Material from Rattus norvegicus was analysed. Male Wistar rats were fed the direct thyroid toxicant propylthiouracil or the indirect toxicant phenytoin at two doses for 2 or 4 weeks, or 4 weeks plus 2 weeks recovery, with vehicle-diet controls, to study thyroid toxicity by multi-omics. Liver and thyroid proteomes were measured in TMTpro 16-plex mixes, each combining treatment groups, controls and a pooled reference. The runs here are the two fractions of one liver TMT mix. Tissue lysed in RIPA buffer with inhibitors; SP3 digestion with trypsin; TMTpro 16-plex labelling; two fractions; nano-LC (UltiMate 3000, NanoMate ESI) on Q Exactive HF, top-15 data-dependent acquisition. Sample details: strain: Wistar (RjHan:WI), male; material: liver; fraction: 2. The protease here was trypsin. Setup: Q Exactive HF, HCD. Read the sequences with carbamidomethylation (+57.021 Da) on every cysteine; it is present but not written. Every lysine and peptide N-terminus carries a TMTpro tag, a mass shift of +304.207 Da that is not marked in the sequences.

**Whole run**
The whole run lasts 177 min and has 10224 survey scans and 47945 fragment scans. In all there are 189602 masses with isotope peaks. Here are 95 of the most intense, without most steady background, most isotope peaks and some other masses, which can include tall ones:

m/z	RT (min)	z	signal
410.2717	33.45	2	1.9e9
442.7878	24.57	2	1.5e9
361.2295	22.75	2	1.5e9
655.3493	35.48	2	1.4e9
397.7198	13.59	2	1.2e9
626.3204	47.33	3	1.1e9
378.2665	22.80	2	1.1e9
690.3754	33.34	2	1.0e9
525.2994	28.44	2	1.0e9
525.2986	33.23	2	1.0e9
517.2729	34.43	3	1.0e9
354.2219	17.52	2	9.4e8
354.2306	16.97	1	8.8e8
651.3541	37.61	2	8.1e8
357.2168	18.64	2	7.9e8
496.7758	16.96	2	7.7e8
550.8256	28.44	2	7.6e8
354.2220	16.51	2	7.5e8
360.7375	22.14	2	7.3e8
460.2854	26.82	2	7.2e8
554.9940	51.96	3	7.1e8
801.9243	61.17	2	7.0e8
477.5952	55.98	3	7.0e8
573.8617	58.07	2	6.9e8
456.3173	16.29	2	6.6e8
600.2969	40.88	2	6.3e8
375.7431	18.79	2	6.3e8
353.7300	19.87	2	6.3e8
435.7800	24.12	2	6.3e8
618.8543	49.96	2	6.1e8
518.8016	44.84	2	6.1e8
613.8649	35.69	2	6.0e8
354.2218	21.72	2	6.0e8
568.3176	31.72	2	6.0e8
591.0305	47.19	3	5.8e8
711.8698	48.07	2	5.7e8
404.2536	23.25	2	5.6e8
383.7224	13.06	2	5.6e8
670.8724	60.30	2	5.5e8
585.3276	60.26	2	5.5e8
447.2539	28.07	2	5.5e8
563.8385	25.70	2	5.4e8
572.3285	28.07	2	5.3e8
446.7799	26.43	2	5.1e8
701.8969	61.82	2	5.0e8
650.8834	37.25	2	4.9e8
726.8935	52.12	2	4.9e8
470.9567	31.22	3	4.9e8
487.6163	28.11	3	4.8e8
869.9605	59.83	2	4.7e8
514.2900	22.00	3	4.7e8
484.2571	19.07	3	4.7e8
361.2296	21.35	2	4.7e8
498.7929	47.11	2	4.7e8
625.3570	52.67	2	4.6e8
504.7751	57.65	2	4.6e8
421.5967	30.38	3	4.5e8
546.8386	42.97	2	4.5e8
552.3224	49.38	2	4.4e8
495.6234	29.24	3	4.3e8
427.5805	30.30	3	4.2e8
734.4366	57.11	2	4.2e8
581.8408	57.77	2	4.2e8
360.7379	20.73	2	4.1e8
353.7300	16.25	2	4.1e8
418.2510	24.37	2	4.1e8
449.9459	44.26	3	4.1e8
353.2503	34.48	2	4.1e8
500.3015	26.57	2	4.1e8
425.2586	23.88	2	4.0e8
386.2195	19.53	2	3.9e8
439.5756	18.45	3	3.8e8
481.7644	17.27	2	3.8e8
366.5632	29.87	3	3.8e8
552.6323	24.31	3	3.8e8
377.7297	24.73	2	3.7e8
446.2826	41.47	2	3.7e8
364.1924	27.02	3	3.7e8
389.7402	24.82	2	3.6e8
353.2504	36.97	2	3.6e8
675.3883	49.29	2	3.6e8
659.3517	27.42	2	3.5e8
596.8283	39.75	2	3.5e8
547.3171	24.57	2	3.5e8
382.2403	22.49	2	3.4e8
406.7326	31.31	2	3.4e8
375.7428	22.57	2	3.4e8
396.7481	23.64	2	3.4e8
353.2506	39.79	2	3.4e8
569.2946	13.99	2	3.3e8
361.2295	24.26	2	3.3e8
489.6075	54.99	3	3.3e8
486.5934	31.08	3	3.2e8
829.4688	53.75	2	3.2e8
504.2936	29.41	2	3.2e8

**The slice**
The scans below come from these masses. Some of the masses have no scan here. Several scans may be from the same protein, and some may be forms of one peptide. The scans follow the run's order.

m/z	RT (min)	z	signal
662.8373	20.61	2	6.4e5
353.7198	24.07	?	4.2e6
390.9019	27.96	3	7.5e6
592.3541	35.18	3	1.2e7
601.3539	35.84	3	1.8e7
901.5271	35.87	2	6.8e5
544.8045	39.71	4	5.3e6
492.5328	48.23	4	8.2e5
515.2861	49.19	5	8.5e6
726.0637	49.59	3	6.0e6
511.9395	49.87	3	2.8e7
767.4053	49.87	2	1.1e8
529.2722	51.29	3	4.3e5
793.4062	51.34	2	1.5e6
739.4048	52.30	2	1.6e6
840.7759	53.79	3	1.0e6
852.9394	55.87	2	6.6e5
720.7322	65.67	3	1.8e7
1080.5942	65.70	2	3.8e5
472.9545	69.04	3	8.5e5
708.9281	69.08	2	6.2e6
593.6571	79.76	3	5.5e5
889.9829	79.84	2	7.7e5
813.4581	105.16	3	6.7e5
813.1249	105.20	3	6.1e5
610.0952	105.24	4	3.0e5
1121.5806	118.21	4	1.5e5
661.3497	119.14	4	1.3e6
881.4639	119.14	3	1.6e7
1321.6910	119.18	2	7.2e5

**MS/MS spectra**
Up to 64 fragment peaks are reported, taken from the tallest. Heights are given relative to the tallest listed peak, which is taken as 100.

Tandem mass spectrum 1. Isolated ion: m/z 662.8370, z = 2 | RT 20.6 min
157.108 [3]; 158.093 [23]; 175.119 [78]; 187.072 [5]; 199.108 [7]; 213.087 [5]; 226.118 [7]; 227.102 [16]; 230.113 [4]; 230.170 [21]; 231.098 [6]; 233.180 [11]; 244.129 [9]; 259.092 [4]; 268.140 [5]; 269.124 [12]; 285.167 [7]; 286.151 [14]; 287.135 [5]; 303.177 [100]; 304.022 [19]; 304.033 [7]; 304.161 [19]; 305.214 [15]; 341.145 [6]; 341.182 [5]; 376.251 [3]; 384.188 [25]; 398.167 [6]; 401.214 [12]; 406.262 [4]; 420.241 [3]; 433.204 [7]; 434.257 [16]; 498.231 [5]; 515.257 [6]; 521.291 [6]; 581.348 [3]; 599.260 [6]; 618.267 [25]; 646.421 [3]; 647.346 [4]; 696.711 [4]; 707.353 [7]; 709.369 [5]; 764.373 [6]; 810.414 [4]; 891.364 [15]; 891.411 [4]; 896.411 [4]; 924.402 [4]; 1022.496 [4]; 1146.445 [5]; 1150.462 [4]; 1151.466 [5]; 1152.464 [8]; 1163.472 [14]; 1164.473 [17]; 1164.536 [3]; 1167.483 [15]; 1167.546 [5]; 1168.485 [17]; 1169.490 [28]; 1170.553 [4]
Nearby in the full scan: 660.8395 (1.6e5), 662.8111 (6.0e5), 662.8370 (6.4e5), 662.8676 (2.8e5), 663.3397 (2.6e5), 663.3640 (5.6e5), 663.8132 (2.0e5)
Sequences that fit: {"ESSTTPDQR": "99%"}
Source protein: non-specific serine/threonine protein kinase (Mark3, A0A8I6GIW6)
Matched peaks: y1 = 175.119; y2 = 303.177; y4 = 515.257; y8 = 891.411; b1 = 434.257; b2 = 521.291; b4 = 709.369; b5 = 810.414; b7 = 1022.496; y1-H2O = 157.108; y1-NH3 = 158.093; y2-H2O = 285.167; y2-NH3 = 286.151; y4-NH3 = 498.231; a1 = 406.262; internal-PDQ = 341.145; whole tag = 305.214
Probable co-eluting peptide: ESGEGCPER, charge 2, m/z 662.81; its peaks: y2 = 304.161; y3 = 401.214; y5 = 618.267; b4 = 707.353; b5 = 764.373; y8 = 891.364; b6 = 924.402

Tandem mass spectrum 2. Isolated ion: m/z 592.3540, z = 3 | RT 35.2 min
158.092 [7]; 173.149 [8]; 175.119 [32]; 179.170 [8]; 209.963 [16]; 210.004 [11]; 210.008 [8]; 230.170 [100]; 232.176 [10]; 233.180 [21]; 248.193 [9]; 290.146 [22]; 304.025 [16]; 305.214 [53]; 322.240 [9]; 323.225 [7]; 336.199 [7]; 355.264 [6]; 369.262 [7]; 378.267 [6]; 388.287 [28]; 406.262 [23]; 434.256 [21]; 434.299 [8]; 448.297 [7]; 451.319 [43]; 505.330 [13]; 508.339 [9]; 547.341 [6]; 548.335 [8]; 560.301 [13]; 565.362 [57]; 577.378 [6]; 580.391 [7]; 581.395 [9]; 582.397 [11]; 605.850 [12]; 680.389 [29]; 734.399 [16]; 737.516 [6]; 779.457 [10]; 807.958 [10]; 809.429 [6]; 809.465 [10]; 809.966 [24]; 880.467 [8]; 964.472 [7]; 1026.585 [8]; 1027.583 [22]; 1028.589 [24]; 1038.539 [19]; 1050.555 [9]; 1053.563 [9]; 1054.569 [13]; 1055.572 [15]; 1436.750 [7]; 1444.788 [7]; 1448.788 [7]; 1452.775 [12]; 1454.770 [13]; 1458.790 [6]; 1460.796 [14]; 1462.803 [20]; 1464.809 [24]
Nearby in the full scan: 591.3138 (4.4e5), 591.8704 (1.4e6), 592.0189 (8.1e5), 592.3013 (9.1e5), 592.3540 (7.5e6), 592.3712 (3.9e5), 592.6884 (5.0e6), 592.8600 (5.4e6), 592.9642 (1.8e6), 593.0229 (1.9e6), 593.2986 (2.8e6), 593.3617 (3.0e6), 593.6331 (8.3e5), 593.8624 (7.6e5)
Sequences that fit: {"KGTAEDGGK": "99%"}
Source protein: B-cell receptor-associated protein (Bcap31, A0A0G2JXK2)
Matched peaks: y1 = 451.319; y2 = 508.339; y3 = 565.362; y4 = 680.389; y5 = 809.429; y6 = 880.467; y8 = 1038.539; b1 = 737.516; b1(2+) = 369.262; b3(2+) = 448.297; b5(2+) = 548.335; b6(2+) = 605.850; whole tag = 305.214

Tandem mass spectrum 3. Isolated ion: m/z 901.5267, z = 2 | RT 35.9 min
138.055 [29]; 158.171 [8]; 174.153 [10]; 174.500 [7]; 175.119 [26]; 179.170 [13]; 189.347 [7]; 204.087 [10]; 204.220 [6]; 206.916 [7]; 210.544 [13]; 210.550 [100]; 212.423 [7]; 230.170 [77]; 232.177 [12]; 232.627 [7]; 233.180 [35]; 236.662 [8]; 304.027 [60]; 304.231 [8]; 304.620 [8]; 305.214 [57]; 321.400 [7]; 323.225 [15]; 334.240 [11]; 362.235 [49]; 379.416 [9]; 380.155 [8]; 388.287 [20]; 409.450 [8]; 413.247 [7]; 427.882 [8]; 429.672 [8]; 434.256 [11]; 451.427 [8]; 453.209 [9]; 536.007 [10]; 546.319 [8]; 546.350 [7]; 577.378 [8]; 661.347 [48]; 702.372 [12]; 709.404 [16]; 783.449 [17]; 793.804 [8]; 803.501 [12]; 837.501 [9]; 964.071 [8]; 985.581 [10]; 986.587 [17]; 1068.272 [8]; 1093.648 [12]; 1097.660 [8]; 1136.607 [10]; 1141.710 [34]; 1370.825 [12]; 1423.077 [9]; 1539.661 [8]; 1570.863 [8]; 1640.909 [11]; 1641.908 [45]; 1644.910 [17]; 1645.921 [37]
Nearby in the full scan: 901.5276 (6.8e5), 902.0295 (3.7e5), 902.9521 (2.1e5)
Sequences that fit: {"GPSDKKEE": "95%"}
Source protein: B-cell receptor-associated protein (Bcap31, A0A0G2JXK2)
Matched peaks: y3 = 709.404; y4 = 1141.710; b1 = 362.235; b3 = 546.319; b4 = 661.347; b5 = 1093.648; a1 = 334.240; whole tag = 305.214

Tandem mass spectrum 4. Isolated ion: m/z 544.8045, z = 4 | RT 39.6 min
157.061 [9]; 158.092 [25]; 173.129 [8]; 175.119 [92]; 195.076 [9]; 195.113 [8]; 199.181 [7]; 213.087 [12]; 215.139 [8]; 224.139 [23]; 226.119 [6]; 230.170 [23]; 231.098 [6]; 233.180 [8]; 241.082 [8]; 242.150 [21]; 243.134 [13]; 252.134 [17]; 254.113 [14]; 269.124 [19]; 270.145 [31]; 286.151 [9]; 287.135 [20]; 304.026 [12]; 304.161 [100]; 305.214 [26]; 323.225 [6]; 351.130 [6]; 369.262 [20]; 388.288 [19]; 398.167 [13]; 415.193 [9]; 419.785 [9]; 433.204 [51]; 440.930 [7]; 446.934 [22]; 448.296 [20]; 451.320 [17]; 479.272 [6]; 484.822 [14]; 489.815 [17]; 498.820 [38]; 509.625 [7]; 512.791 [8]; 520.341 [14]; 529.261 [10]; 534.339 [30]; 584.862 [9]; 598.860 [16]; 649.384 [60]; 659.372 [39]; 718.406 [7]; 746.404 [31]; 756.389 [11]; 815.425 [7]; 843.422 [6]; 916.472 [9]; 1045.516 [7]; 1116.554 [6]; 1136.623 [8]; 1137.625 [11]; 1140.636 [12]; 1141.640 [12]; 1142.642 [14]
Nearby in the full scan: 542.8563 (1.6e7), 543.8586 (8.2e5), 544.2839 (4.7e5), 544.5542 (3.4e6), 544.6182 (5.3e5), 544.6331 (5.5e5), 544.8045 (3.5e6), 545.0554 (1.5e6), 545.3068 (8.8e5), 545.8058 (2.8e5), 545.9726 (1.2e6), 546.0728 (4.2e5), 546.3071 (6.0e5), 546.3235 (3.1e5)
Sequences that fit: {"KTGTAEM(ox)SSILEER": "90%"}
Source protein: ATP synthase F(1) complex subunit alpha, mitochondrial (Atp5f1a, P15999)
Matched peaks: y1 = 175.119; y2 = 304.161; y3 = 433.204; y5 = 659.372; y6 = 746.404; b1(2+) = 369.262; b2(2+) = 419.785; b3(2+) = 448.296; b4(2+) = 498.820; b5(2+) = 534.339; b6(2+) = 598.860; y1-NH3 = 158.092; y2-H2O = 286.151; y2-NH3 = 287.135; y3-H2O = 415.193; y4-NH3 = 529.261; y7-H2O = 815.425; y8-CH4SO = 916.472; y9-CH4SO = 1045.516; y10-CH4SO = 1116.554; b4-H2O(2+) = 489.815; internal-LE-CO = 215.139; internal-LE = 243.134; whole tag = 305.214

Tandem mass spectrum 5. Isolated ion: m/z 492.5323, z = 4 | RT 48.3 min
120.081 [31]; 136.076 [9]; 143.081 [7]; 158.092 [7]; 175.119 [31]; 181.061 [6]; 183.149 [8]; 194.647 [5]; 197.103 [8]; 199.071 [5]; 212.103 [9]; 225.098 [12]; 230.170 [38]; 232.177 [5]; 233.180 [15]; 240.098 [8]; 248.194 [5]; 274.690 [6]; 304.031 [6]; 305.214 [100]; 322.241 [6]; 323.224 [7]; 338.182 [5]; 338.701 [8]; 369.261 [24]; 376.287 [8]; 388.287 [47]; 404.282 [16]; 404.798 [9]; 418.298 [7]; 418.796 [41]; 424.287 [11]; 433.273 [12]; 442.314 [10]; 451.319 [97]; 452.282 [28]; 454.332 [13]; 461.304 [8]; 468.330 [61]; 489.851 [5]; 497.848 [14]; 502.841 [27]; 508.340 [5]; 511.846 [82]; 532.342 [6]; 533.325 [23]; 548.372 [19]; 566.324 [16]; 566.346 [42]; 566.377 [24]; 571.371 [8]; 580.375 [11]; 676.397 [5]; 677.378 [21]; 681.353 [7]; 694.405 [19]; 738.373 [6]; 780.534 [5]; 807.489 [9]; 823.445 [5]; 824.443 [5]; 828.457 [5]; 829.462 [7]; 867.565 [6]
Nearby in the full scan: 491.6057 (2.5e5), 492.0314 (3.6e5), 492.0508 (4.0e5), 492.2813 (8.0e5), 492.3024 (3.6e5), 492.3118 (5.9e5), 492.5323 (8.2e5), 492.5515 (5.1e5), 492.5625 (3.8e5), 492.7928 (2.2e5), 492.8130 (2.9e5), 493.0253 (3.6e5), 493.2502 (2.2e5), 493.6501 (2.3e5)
Sequences that fit: {"FNDGTDEKK at M+1": "99%"}
Source protein: ATP synthase F(1) complex subunit alpha, mitochondrial (Atp5f1a, P15999)
Matched peaks: y1 = 451.319; y2(2+) = 442.314; b1 = 452.282; b2 = 566.324; b3 = 681.353; b4 = 738.373; a1 = 424.287; imm. F = 120.081; whole tag = 305.214

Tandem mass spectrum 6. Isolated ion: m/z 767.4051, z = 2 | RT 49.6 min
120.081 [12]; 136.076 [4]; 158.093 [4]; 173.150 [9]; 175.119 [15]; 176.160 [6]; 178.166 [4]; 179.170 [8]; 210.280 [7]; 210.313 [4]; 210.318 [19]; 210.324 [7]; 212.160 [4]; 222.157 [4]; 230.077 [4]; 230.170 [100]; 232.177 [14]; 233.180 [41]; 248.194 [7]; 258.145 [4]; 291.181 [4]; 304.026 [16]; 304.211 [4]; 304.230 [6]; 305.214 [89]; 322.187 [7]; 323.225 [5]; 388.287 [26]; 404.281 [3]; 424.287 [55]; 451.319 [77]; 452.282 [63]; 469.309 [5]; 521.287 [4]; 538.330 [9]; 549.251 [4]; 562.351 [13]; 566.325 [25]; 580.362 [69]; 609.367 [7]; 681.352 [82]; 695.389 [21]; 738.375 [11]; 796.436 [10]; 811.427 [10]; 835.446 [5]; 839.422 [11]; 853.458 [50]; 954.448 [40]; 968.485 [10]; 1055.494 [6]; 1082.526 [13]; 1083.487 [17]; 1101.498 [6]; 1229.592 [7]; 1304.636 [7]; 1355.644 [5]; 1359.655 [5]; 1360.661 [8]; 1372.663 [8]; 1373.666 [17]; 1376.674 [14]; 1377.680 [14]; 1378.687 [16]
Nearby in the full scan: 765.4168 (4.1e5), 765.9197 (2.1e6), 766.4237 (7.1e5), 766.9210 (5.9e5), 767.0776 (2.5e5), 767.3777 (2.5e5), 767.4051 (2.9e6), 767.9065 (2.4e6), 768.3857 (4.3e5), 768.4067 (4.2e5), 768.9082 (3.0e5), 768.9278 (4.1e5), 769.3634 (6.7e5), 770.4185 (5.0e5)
Sequences that fit: {"FNDGTDEK": "99%"}
Source protein: ATP synthase F(1) complex subunit alpha, mitochondrial (Atp5f1a, P15999)
Matched peaks: y1 = 451.319; y2 = 580.362; y3 = 695.389; y4 = 796.436; y5 = 853.458; y6 = 968.485; y7 = 1082.526; b1 = 452.282; b2 = 566.325; b3 = 681.352; b4 = 738.375; b5 = 839.422; b6 = 954.448; b7 = 1083.487; y2-H2O = 562.351; y5-H2O = 835.446; a1 = 424.287; a2 = 538.330; a5 = 811.427; a7 = 1055.494; internal-ND = 230.077; imm. F = 120.081; whole tag = 305.214

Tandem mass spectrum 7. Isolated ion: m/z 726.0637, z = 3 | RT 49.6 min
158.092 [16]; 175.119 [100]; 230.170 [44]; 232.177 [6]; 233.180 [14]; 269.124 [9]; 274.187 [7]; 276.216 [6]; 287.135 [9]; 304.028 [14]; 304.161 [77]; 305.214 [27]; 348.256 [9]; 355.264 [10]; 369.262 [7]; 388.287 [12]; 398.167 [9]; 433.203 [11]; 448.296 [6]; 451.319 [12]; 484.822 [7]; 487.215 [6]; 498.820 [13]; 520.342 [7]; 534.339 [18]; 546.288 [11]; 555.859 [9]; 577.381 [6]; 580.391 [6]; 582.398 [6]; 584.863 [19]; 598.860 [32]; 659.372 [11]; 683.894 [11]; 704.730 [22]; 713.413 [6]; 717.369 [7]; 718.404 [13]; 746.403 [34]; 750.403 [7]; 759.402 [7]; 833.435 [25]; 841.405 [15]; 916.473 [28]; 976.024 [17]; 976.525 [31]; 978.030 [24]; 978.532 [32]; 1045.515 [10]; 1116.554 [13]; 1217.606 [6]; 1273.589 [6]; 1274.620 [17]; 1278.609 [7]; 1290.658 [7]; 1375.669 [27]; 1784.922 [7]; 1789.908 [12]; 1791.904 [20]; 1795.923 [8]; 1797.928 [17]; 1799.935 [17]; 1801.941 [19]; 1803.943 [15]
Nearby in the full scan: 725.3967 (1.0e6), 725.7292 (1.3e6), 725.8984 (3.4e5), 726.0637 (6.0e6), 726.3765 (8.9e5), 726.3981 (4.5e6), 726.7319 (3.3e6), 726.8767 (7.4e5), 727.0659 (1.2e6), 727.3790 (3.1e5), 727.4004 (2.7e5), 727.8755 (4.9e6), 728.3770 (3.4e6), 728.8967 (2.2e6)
Same neutral mass as scan 4, at another charge, but 10 min later. Recurring here: that scan's b4(2+), b5(2+), b6(2+), y1, y2, y3, y5 and y6.
Sequences that fit: {"KTGTAEM(ox)SSILEER": "99%"}
Source protein: ATP synthase F(1) complex subunit alpha, mitochondrial (Atp5f1a, P15999)
Matched peaks: y1 = 175.119; y2 = 304.161; y3 = 433.203; y4 = 546.288; y5 = 659.372; y6 = 746.403; y7 = 833.435; b1(2+) = 369.262; b3(2+) = 448.296; b4(2+) = 498.820; b5(2+) = 534.339; b6(2+) = 598.860; b9(2+) = 759.402; y1-NH3 = 158.092; y2-NH3 = 287.135; y8-CH4SO = 916.473; y9-CH4SO = 1045.515; y10-CH4SO = 1116.554; y11-CH4SO = 1217.606; y12-CH4SO = 1274.620; y13-CH4SO = 1375.669; b9-H2O(2+) = 750.403; precursor-CH4SO(3+) = 704.730; whole tag = 305.214

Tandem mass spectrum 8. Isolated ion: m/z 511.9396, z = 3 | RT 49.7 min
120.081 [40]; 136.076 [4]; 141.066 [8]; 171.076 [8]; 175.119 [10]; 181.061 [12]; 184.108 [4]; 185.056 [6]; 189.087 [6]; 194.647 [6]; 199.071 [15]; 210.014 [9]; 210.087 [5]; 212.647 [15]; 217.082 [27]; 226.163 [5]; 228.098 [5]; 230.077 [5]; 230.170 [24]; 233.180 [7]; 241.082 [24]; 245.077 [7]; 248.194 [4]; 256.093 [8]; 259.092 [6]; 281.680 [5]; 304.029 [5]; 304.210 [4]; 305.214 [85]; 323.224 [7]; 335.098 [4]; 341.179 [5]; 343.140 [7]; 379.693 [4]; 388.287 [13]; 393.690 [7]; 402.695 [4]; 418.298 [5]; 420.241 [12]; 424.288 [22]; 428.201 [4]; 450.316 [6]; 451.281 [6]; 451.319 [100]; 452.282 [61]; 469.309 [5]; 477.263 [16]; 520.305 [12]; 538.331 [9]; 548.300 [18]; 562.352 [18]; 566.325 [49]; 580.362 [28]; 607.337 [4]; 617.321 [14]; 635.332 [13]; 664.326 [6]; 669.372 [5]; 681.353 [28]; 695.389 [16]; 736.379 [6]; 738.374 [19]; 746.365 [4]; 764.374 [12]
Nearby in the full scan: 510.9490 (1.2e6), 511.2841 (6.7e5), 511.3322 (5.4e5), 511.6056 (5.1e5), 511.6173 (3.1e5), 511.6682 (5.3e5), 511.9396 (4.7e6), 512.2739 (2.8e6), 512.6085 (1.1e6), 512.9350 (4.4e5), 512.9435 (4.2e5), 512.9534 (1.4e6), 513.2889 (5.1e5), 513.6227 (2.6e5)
The same neutral mass as scan 6, at another charge and at about the same time. Shared peaks include scan 6's b1, b2, b3, b4, y1, y2 and y3.
Sequences that fit: {"FNDGTDEK": "99%"}
Source protein: ATP synthase F(1) complex subunit alpha, mitochondrial (Atp5f1a, P15999)
Matched peaks: y1 = 451.319; y1(2+) = 226.163; y2 = 580.362; y3 = 695.389; b1 = 452.282; b2 = 566.325; b3 = 681.353; b4 = 738.374; y2-H2O = 562.352; y2-H2O(2+) = 281.680; b3-NH3 = 664.326; a1 = 424.288; a2 = 538.331; internal-TD-CO = 189.087; internal-TD-H2O = 199.071; internal-TD = 217.082; internal-ND = 230.077; internal-DE = 245.077; imm. F = 120.081; whole tag = 305.214

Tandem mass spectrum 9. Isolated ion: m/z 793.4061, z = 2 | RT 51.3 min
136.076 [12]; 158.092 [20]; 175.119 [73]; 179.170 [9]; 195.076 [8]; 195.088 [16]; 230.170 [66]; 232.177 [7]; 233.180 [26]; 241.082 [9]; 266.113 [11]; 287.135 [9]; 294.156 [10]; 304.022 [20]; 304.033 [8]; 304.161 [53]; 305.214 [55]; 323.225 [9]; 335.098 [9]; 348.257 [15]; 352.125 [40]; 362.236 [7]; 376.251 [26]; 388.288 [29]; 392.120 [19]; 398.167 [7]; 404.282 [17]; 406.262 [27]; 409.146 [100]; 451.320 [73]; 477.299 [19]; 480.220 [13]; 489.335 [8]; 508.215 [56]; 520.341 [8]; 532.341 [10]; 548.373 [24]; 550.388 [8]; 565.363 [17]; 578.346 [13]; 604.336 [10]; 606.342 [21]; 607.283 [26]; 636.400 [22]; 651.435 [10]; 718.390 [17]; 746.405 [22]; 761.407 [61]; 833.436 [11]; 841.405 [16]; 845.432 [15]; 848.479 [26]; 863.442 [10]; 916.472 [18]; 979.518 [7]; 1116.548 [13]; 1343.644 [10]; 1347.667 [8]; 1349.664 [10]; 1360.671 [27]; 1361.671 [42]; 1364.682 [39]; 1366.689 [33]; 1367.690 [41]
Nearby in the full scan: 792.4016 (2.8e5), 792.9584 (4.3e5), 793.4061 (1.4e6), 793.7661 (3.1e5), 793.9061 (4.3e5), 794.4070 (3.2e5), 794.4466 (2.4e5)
Against scan 7, the neutral mass is about 590.37 Da lighter. Recurring here: scan 7's y1, y2, y6 and y7.
Sequences that fit: {"TAEM(ox)SSILEER": "99%"}
Source protein: ATP synthase F(1) complex subunit alpha, mitochondrial (Atp5f1a, P15999)
Matched peaks: y1 = 175.119; y2 = 304.161; y6 = 746.405; y7 = 833.436; b1 = 406.262; b2 = 477.299; b3 = 606.342; y1-NH3 = 158.092; y2-NH3 = 287.135; y8-CH4SO = 916.472; y10-CH4SO = 1116.548; b6-CH4SO = 863.442; a3 = 578.346; precursor-CH4SO(2+) = 761.407; whole tag = 305.214

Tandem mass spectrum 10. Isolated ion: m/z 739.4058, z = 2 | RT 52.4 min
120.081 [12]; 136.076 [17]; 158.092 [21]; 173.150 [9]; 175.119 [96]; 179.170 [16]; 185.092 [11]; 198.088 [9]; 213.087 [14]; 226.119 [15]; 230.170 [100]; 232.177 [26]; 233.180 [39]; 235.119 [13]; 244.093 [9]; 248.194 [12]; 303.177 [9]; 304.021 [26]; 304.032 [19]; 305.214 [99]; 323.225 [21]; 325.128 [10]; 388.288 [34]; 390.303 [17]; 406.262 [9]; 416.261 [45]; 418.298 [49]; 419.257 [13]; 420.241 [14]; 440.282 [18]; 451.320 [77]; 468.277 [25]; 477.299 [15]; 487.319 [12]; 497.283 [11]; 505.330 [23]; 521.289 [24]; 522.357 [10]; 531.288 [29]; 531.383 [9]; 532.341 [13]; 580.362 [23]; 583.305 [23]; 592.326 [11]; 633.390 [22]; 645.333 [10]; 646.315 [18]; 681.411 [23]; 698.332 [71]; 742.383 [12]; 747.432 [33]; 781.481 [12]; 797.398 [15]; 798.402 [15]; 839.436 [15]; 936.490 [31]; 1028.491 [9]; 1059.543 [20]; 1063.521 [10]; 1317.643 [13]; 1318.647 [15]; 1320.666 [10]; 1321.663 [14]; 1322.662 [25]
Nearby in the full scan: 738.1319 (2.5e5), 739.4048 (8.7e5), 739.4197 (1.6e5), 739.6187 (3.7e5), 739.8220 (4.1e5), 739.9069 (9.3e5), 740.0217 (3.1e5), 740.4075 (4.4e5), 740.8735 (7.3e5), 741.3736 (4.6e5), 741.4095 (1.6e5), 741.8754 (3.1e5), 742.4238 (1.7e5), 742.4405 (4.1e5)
Sequences that fit: {"YDDVTEK": "99%"}
Source protein: B-cell receptor-associated protein (Bcap31, A0A0G2JXK2)
Matched peaks: y1 = 451.320; y2 = 580.362; y3 = 681.411; b1 = 468.277; b2 = 583.305; b3 = 698.332; b4 = 797.398; a1 = 440.282; imm. Y = 136.076; whole tag = 305.214; b4+i = 798.402

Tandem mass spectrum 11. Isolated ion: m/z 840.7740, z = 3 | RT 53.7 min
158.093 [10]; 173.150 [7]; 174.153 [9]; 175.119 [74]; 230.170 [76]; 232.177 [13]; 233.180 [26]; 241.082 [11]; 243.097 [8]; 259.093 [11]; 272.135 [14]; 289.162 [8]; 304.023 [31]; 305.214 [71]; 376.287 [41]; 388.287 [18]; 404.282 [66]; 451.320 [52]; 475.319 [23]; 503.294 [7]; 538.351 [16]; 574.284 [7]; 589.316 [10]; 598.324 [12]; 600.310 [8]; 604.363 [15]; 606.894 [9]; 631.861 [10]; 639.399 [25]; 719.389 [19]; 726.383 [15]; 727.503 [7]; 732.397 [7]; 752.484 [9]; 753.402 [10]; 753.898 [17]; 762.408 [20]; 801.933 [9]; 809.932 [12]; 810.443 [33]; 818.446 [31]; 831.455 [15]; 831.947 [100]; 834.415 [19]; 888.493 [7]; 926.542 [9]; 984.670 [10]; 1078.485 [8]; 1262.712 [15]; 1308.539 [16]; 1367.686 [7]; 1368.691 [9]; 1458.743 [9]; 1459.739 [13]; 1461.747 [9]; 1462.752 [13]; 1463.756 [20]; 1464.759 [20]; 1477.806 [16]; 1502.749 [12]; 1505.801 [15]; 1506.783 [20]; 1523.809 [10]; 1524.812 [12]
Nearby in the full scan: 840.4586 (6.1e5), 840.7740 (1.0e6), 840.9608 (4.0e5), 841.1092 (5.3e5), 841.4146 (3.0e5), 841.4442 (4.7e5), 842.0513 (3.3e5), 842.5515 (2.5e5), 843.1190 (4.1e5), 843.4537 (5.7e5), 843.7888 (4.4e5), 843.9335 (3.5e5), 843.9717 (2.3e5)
Sequences that fit: {"VAEDDEDDDVETKK": "99%"}
Source protein: Prothymosin alpha (Ptma, P06302)
Matched peaks: y1 = 451.320; y3 = 984.670; y5(2+) = 606.894; b1 = 404.282; b2 = 475.319; b3 = 604.363; b4 = 719.389; b5 = 834.415; b7 = 1078.485; b9 = 1308.539; a1 = 376.287; whole tag = 305.214

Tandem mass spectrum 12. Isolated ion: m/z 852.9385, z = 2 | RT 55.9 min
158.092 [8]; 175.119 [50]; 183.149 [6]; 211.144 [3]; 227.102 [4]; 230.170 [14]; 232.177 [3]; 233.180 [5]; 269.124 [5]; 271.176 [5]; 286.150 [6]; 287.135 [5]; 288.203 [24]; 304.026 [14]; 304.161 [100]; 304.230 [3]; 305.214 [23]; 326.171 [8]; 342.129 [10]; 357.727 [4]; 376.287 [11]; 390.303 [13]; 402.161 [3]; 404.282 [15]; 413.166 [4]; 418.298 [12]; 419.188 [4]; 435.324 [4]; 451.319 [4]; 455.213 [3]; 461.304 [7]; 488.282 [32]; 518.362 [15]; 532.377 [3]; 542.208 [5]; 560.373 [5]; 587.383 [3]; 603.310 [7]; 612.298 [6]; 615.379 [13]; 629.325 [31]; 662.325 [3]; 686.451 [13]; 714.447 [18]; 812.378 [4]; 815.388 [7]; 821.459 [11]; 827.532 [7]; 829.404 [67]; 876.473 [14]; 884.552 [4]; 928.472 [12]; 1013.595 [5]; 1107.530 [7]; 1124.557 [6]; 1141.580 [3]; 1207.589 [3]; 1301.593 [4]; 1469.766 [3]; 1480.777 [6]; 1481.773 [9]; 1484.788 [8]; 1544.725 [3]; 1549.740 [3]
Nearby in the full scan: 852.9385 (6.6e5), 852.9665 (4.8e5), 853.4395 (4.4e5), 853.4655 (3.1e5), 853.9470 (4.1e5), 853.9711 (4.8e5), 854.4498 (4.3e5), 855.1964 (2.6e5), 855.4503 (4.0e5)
Sequences that fit: {"VGVSGGDPEDAEIR": "99%"}
Source protein: alpha-1,2-Mannosidase (Man1a2, D3ZR49)
Matched peaks: y1 = 175.119; y2 = 288.203; y4 = 488.282; y5 = 603.310; y7 = 829.404; y13 = 1301.593; b1 = 404.282; b2 = 461.304; b3 = 560.373; b7 = 876.473; y1-NH3 = 158.092; y2-NH3 = 271.176; y7-NH3 = 812.378; a1 = 376.287; a3 = 532.377; internal-DPE = 342.129; internal-PEDA = 413.166; internal-PEDAE = 542.208; whole tag = 305.214

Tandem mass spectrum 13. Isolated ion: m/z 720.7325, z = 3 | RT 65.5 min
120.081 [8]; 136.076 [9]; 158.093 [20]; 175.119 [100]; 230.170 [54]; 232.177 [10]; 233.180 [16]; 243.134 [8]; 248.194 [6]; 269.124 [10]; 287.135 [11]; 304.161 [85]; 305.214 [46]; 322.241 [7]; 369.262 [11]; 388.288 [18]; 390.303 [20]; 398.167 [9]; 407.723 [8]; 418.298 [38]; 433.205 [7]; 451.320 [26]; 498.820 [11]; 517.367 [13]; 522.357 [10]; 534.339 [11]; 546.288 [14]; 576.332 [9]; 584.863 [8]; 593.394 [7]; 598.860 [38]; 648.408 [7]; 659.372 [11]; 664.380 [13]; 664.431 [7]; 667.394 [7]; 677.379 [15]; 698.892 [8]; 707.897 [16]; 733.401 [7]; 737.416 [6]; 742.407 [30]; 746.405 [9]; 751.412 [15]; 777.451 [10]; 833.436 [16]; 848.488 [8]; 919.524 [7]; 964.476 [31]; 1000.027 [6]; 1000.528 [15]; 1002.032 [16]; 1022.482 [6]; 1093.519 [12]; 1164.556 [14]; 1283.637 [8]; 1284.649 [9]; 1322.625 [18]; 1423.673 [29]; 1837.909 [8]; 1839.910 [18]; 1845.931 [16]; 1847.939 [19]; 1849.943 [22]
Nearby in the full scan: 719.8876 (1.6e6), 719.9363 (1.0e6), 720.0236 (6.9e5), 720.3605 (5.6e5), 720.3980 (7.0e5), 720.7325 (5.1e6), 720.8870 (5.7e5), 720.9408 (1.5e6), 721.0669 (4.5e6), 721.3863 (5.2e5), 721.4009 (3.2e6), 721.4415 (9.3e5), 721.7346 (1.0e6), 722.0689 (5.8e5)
Relative to scan 7, this peptide measures about 15.99 Da lighter. Recurring here: scan 7's b6(2+), y1, y2, y3, y4, y5, y6 and y7. Shifted by that mass, divided by the ion's charge: that scan's b9(2+) to 751.412.
Sequences that fit: {"KTGTAEMSSILEER": "99%"}
Source protein: ATP synthase F(1) complex subunit alpha, mitochondrial (Atp5f1a, P15999)
Matched peaks: y1 = 175.119; y2 = 304.161; y3 = 433.205; y4 = 546.288; y5 = 659.372; y6 = 746.405; y7 = 833.436; y8 = 964.476; y9 = 1093.519; y10 = 1164.556; y12 = 1322.625; y13 = 1423.673; b1(2+) = 369.262; b4(2+) = 498.820; b5(2+) = 534.339; b6(2+) = 598.860; b7(2+) = 664.380; b8(2+) = 707.897; b9(2+) = 751.412; y1-NH3 = 158.093; y2-NH3 = 287.135; b8-H2O(2+) = 698.892; b9-H2O(2+) = 742.407; internal-LE = 243.134; whole tag = 305.214

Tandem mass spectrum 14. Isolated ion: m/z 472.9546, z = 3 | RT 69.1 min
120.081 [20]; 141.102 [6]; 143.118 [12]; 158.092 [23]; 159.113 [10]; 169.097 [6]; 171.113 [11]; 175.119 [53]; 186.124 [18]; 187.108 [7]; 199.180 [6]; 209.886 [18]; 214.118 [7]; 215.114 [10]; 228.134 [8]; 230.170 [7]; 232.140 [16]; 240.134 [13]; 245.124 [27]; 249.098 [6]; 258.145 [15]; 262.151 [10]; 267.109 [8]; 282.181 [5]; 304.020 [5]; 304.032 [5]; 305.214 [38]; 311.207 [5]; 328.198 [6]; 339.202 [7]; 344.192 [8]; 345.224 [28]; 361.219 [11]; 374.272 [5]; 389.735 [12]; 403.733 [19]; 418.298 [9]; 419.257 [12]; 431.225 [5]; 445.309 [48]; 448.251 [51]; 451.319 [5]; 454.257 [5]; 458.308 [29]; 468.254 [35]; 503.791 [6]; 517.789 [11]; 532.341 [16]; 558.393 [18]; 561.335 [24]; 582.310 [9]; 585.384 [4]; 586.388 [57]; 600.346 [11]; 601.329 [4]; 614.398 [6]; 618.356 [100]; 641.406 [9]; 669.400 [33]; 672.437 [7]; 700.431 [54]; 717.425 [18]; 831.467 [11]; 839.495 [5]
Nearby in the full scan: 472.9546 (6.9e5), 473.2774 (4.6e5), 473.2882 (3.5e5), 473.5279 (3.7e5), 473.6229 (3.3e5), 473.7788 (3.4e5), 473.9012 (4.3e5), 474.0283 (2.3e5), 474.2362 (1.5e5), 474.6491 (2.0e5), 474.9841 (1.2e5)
Sequences that fit: {"PAINVGLSVSR": "99%"}
Source protein: ATP synthase F(1) complex subunit alpha, mitochondrial (Atp5f1a, P15999)
Matched peaks: y1 = 175.119; y2 = 262.151; y3 = 361.219; y4 = 448.251; y5 = 561.335; y6 = 618.356; y7 = 717.425; y8 = 831.467; y10(3+) = 339.202; b3 = 586.388; b4 = 700.431; y1-NH3 = 158.092; y2-NH3 = 245.124; y3-NH3 = 344.192; y4-NH3 = 431.225; y6-H2O = 600.346; y6-NH3 = 601.329; b6-NH3 = 839.495; a1 = 374.272; a2 = 445.309; a3 = 558.393; a4 = 672.437; internal-GL-CO = 143.118; internal-SV-CO = 159.113; internal-SV-H2O = 169.097; internal-GL = 171.113; internal-NV-CO = 186.124; internal-SV = 187.108; internal-NV = 214.118; internal-IN = 228.134; internal-GLS-H2O = 240.134; internal-GLS = 258.145; whole tag = 305.214

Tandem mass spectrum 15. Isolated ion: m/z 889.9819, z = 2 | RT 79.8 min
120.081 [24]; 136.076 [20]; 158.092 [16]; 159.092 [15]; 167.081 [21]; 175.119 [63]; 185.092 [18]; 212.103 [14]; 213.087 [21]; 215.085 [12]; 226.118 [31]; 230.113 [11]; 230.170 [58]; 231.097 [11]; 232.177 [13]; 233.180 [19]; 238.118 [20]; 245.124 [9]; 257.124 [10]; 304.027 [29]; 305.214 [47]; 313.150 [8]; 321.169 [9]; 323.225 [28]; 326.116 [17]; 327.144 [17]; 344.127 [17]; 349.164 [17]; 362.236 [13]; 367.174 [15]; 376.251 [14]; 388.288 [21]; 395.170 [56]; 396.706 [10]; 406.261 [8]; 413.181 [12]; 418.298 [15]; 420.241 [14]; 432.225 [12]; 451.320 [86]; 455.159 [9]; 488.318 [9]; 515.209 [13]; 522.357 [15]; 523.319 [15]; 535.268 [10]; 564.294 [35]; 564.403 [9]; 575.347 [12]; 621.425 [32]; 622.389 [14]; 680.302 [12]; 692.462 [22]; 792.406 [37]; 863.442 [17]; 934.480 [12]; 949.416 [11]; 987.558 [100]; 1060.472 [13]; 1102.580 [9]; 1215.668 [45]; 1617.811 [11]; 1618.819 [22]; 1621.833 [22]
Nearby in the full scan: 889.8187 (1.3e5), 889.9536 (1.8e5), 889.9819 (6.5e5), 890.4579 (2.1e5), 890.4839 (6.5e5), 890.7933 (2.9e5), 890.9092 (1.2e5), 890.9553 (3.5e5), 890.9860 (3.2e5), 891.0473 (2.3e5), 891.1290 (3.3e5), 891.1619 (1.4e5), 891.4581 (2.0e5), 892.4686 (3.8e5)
Sequences that fit: {"GSDLDAATQQLLSR": "99%"}
Source protein: ATP synthase F(1) complex subunit alpha, mitochondrial (Atp5f1a, P15999)
Matched peaks: y1 = 175.119; y4 = 488.318; y9 = 987.558; y10 = 1102.580; y11 = 1215.668; b1 = 362.236; b3 = 564.294; b5 = 792.406; b6 = 863.442; b7 = 934.480; y1-NH3 = 158.092; y2-NH3 = 245.124; whole tag = 305.214

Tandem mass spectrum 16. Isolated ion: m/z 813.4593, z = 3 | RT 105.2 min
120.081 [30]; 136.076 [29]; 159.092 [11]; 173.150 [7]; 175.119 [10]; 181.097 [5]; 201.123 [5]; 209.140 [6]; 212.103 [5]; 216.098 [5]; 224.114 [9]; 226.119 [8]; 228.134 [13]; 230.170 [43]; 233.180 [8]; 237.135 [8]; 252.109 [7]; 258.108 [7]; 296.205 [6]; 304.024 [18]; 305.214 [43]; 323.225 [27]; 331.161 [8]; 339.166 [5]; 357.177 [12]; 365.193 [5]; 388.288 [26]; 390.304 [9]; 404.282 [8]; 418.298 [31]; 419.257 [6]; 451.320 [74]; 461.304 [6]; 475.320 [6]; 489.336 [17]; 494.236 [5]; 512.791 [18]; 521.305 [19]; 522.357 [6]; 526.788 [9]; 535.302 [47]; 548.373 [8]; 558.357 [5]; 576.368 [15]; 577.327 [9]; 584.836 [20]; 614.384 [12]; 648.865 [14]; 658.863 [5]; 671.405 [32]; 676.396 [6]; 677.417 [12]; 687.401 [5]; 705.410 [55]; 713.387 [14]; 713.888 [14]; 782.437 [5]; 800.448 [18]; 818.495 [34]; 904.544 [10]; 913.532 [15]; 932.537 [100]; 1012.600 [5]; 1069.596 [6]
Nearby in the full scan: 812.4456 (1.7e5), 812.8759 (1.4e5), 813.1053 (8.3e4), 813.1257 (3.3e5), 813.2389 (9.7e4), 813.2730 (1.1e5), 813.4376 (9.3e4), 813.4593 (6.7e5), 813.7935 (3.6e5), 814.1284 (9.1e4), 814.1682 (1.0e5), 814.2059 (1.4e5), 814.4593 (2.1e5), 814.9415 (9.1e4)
Sequences that fit: {"LASELNHVQEVLEGYK at M+1": "99%"}
Matched peaks: y1 = 451.320; y2 = 614.384; y3 = 671.405; y4 = 800.448; y5 = 913.532; y6 = 1012.600; b1 = 418.298; b2 = 489.336; b3 = 576.368; b4 = 705.410; b5 = 818.495; b6 = 932.537; b7 = 1069.596; b7(2+) = 535.302; b8(2+) = 584.836; b9(2+) = 648.865; b10(2+) = 713.387; y4-H2O = 782.437; b3-H2O = 558.357; b4-H2O = 687.401; b7-NH3(2+) = 526.788; a1 = 390.304; a3 = 548.373; a4 = 677.417; a6 = 904.544; internal-HV-CO = 209.140; internal-NH-CO = 224.114; internal-LN = 228.134; internal-HV = 237.135; internal-NH = 252.109; internal-QE = 258.108; internal-ELN-H2O = 339.166; internal-ELN = 357.177; internal-LNH = 365.193; internal-ELNH = 494.236; imm. Y = 136.076; whole tag = 305.214; b10(2+)+i = 713.888

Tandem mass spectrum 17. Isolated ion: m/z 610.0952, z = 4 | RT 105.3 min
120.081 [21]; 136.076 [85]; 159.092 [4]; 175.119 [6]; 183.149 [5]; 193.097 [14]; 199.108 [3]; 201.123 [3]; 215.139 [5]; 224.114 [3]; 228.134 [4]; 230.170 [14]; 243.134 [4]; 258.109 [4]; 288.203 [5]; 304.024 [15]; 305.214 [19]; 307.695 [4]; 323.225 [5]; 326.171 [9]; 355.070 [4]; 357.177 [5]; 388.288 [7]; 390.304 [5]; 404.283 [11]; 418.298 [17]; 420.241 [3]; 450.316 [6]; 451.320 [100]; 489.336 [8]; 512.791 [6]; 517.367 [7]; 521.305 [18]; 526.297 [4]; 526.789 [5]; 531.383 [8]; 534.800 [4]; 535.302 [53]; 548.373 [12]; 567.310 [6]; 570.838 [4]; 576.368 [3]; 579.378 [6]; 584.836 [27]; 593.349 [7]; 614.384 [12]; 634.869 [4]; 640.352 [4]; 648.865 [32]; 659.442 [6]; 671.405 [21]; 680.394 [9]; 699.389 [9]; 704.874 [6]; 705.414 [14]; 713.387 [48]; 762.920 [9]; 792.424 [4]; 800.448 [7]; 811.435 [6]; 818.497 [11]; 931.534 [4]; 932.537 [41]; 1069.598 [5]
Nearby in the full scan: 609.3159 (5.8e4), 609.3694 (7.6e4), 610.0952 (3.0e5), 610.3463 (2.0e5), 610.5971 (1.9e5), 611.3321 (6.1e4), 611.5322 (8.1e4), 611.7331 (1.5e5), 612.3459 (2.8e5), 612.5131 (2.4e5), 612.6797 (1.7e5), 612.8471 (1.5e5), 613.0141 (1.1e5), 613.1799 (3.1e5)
Sequences that fit: {"LASELNHVQEVLEGYK": "99%"}
Matched peaks: y1 = 451.320; y2 = 614.384; y2(2+) = 307.695; y3 = 671.405; y4 = 800.448; b1 = 418.298; b2 = 489.336; b3 = 576.368; b4 = 705.414; b5 = 818.497; b6 = 932.537; b7 = 1069.598; b7(2+) = 535.302; b8(2+) = 584.836; b9(2+) = 648.865; b10(2+) = 713.387; b11(2+) = 762.920; b7-H2O(2+) = 526.297; b7-NH3(2+) = 526.789; b9-NH3(2+) = 640.352; b10-NH3(2+) = 704.874; a1 = 390.304; a3 = 548.373; internal-EL-CO = 215.139; internal-LN = 228.134; internal-EL = 243.134; internal-QE = 258.109; internal-ELN = 357.177; imm. Y = 136.076; whole tag = 305.214

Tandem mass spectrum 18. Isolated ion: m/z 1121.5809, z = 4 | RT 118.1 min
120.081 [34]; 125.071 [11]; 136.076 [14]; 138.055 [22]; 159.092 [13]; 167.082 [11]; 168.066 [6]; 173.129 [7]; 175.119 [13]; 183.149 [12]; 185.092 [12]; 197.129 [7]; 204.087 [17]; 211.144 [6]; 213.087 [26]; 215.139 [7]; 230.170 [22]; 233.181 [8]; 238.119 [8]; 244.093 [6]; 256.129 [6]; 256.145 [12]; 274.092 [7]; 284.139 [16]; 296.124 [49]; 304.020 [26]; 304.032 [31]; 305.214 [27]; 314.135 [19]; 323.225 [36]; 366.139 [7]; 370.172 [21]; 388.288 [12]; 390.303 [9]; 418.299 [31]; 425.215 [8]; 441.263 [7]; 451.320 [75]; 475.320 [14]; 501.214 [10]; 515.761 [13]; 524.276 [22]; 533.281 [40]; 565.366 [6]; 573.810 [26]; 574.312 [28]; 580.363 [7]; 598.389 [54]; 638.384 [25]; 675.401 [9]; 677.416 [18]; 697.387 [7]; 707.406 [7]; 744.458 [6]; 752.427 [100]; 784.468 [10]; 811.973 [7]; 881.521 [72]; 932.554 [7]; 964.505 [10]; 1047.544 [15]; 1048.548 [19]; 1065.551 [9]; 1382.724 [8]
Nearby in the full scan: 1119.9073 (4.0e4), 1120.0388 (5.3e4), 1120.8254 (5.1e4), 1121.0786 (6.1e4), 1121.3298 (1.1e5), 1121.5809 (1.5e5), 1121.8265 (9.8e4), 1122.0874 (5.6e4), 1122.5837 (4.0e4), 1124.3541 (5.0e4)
Sequences that fit: no peptide assigned

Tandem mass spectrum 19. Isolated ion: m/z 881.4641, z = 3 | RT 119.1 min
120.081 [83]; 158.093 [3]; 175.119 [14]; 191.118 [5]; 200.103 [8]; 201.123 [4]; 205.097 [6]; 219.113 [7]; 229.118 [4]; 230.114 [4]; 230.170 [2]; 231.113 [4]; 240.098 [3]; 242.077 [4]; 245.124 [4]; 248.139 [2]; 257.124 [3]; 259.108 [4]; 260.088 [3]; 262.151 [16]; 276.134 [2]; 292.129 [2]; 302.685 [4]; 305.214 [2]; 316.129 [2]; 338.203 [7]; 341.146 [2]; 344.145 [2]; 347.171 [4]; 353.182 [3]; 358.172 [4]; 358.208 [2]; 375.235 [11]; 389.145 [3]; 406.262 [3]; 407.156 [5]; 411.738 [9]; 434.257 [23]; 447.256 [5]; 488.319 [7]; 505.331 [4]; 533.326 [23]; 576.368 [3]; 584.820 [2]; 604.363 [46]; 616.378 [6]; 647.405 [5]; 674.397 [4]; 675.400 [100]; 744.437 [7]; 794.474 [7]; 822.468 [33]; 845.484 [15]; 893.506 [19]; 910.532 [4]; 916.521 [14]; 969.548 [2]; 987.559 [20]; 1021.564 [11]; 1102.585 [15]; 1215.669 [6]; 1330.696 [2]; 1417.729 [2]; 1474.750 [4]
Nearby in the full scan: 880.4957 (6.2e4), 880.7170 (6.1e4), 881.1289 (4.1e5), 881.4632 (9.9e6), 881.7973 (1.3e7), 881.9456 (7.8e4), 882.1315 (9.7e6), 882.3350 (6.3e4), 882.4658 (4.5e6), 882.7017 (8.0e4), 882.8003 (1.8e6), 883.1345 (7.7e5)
Relative to scan 15, the neutral mass is about 863.42 Da heavier. The peaks in common include scan 15's y1, y4, y9, y10 and y11.
Sequences that fit: {"EVAAFAQFGSDLDAATQQLLSR": "99%"}
Source protein: ATP synthase F(1) complex subunit alpha, mitochondrial (Atp5f1a, P15999)
Matched peaks: y1 = 175.119; y2 = 262.151; y3 = 375.235; y4 = 488.319; y5 = 616.378; y6 = 744.437; y7 = 845.484; y8 = 916.521; y9 = 987.559; y10 = 1102.585; y11 = 1215.669; y12 = 1330.696; y13 = 1417.729; y14 = 1474.750; b1 = 434.257; b2 = 533.326; b3 = 604.363; b4 = 675.400; b5 = 822.468; b6 = 893.506; b7 = 1021.564; y1-NH3 = 158.093; y2-NH3 = 245.124; y3-NH3 = 358.208; y9-H2O = 969.548; a1 = 406.262; a2 = 505.331; a3 = 576.368; a4 = 647.405; a5 = 794.474; internal-AF-CO = 191.118; internal-AQ = 200.103; internal-LS = 201.123; internal-FG = 205.097; internal-AF = 219.113; internal-DL = 229.118; internal-TQ = 230.114; internal-GSD-H2O = 242.077; internal-QF-CO = 248.139; internal-QQ = 257.124; internal-GSD = 260.088; internal-QF = 276.134; internal-FGS = 292.129; internal-DLD = 344.145; internal-FAQ = 347.171; internal-TQQ = 358.172; internal-FGSD = 407.156; imm. F = 120.081; whole tag = 305.214

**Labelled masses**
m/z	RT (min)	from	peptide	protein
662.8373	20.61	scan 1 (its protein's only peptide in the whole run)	ESSTTPDQR	Mark3 (rests on one peptide)
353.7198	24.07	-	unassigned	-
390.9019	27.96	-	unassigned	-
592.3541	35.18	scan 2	KGTAEDGGK	Bcap31
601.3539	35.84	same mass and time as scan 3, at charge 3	GPSDKKEE	Bcap31
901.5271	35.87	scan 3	GPSDKKEE	Bcap31
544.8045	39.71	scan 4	KTGTAEM(ox)SSILEER	Atp5f1a
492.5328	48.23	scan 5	FNDGTDEKK at M+1	Atp5f1a
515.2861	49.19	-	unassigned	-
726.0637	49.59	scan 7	KTGTAEM(ox)SSILEER	Atp5f1a
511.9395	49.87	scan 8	FNDGTDEK	Atp5f1a
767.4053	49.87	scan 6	FNDGTDEK	Atp5f1a
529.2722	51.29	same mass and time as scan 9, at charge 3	TAEM(ox)SSILEER	Atp5f1a
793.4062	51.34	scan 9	TAEM(ox)SSILEER	Atp5f1a
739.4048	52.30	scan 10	YDDVTEK	Bcap31
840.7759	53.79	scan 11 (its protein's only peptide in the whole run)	VAEDDEDDDVETKK	Ptma (rests on one peptide)
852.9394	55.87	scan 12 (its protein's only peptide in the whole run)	VGVSGGDPEDAEIR	Man1a2 (rests on one peptide)
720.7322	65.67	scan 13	KTGTAEMSSILEER	Atp5f1a
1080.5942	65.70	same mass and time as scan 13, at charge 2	KTGTAEMSSILEER	Atp5f1a
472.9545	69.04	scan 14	PAINVGLSVSR	Atp5f1a
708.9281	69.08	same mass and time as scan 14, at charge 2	PAINVGLSVSR	Atp5f1a
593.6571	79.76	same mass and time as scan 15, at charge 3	GSDLDAATQQLLSR	Atp5f1a
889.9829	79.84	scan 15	GSDLDAATQQLLSR	Atp5f1a
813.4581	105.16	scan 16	LASELNHVQEVLEGYK at M+1	-
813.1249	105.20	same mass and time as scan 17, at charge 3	LASELNHVQEVLEGYK	-
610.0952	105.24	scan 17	LASELNHVQEVLEGYK	-
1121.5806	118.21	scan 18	unassigned	-
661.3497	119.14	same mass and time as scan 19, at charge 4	EVAAFAQFGSDLDAATQQLLSR	Atp5f1a
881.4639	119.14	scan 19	EVAAFAQFGSDLDAATQQLLSR	Atp5f1a
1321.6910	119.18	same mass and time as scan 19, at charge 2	EVAAFAQFGSDLDAATQQLLSR	Atp5f1a

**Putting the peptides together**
- Scans 2, 3 and 10: 3 peptides of B-cell receptor-associated protein (Bcap31, A0A0G2JXK2). These scans cover residues 107-113, 193-201 and 272-279 of its 279 residues.
- Scans 4, 5, 6, 7, 8, 9, 13, 14, 15 and 19: 7 peptides of ATP synthase F(1) complex subunit alpha, mitochondrial (Atp5f1a, P15999). These scans cover residues 45-58, 232-240, 406-416 and 442-463 of its 553 residues.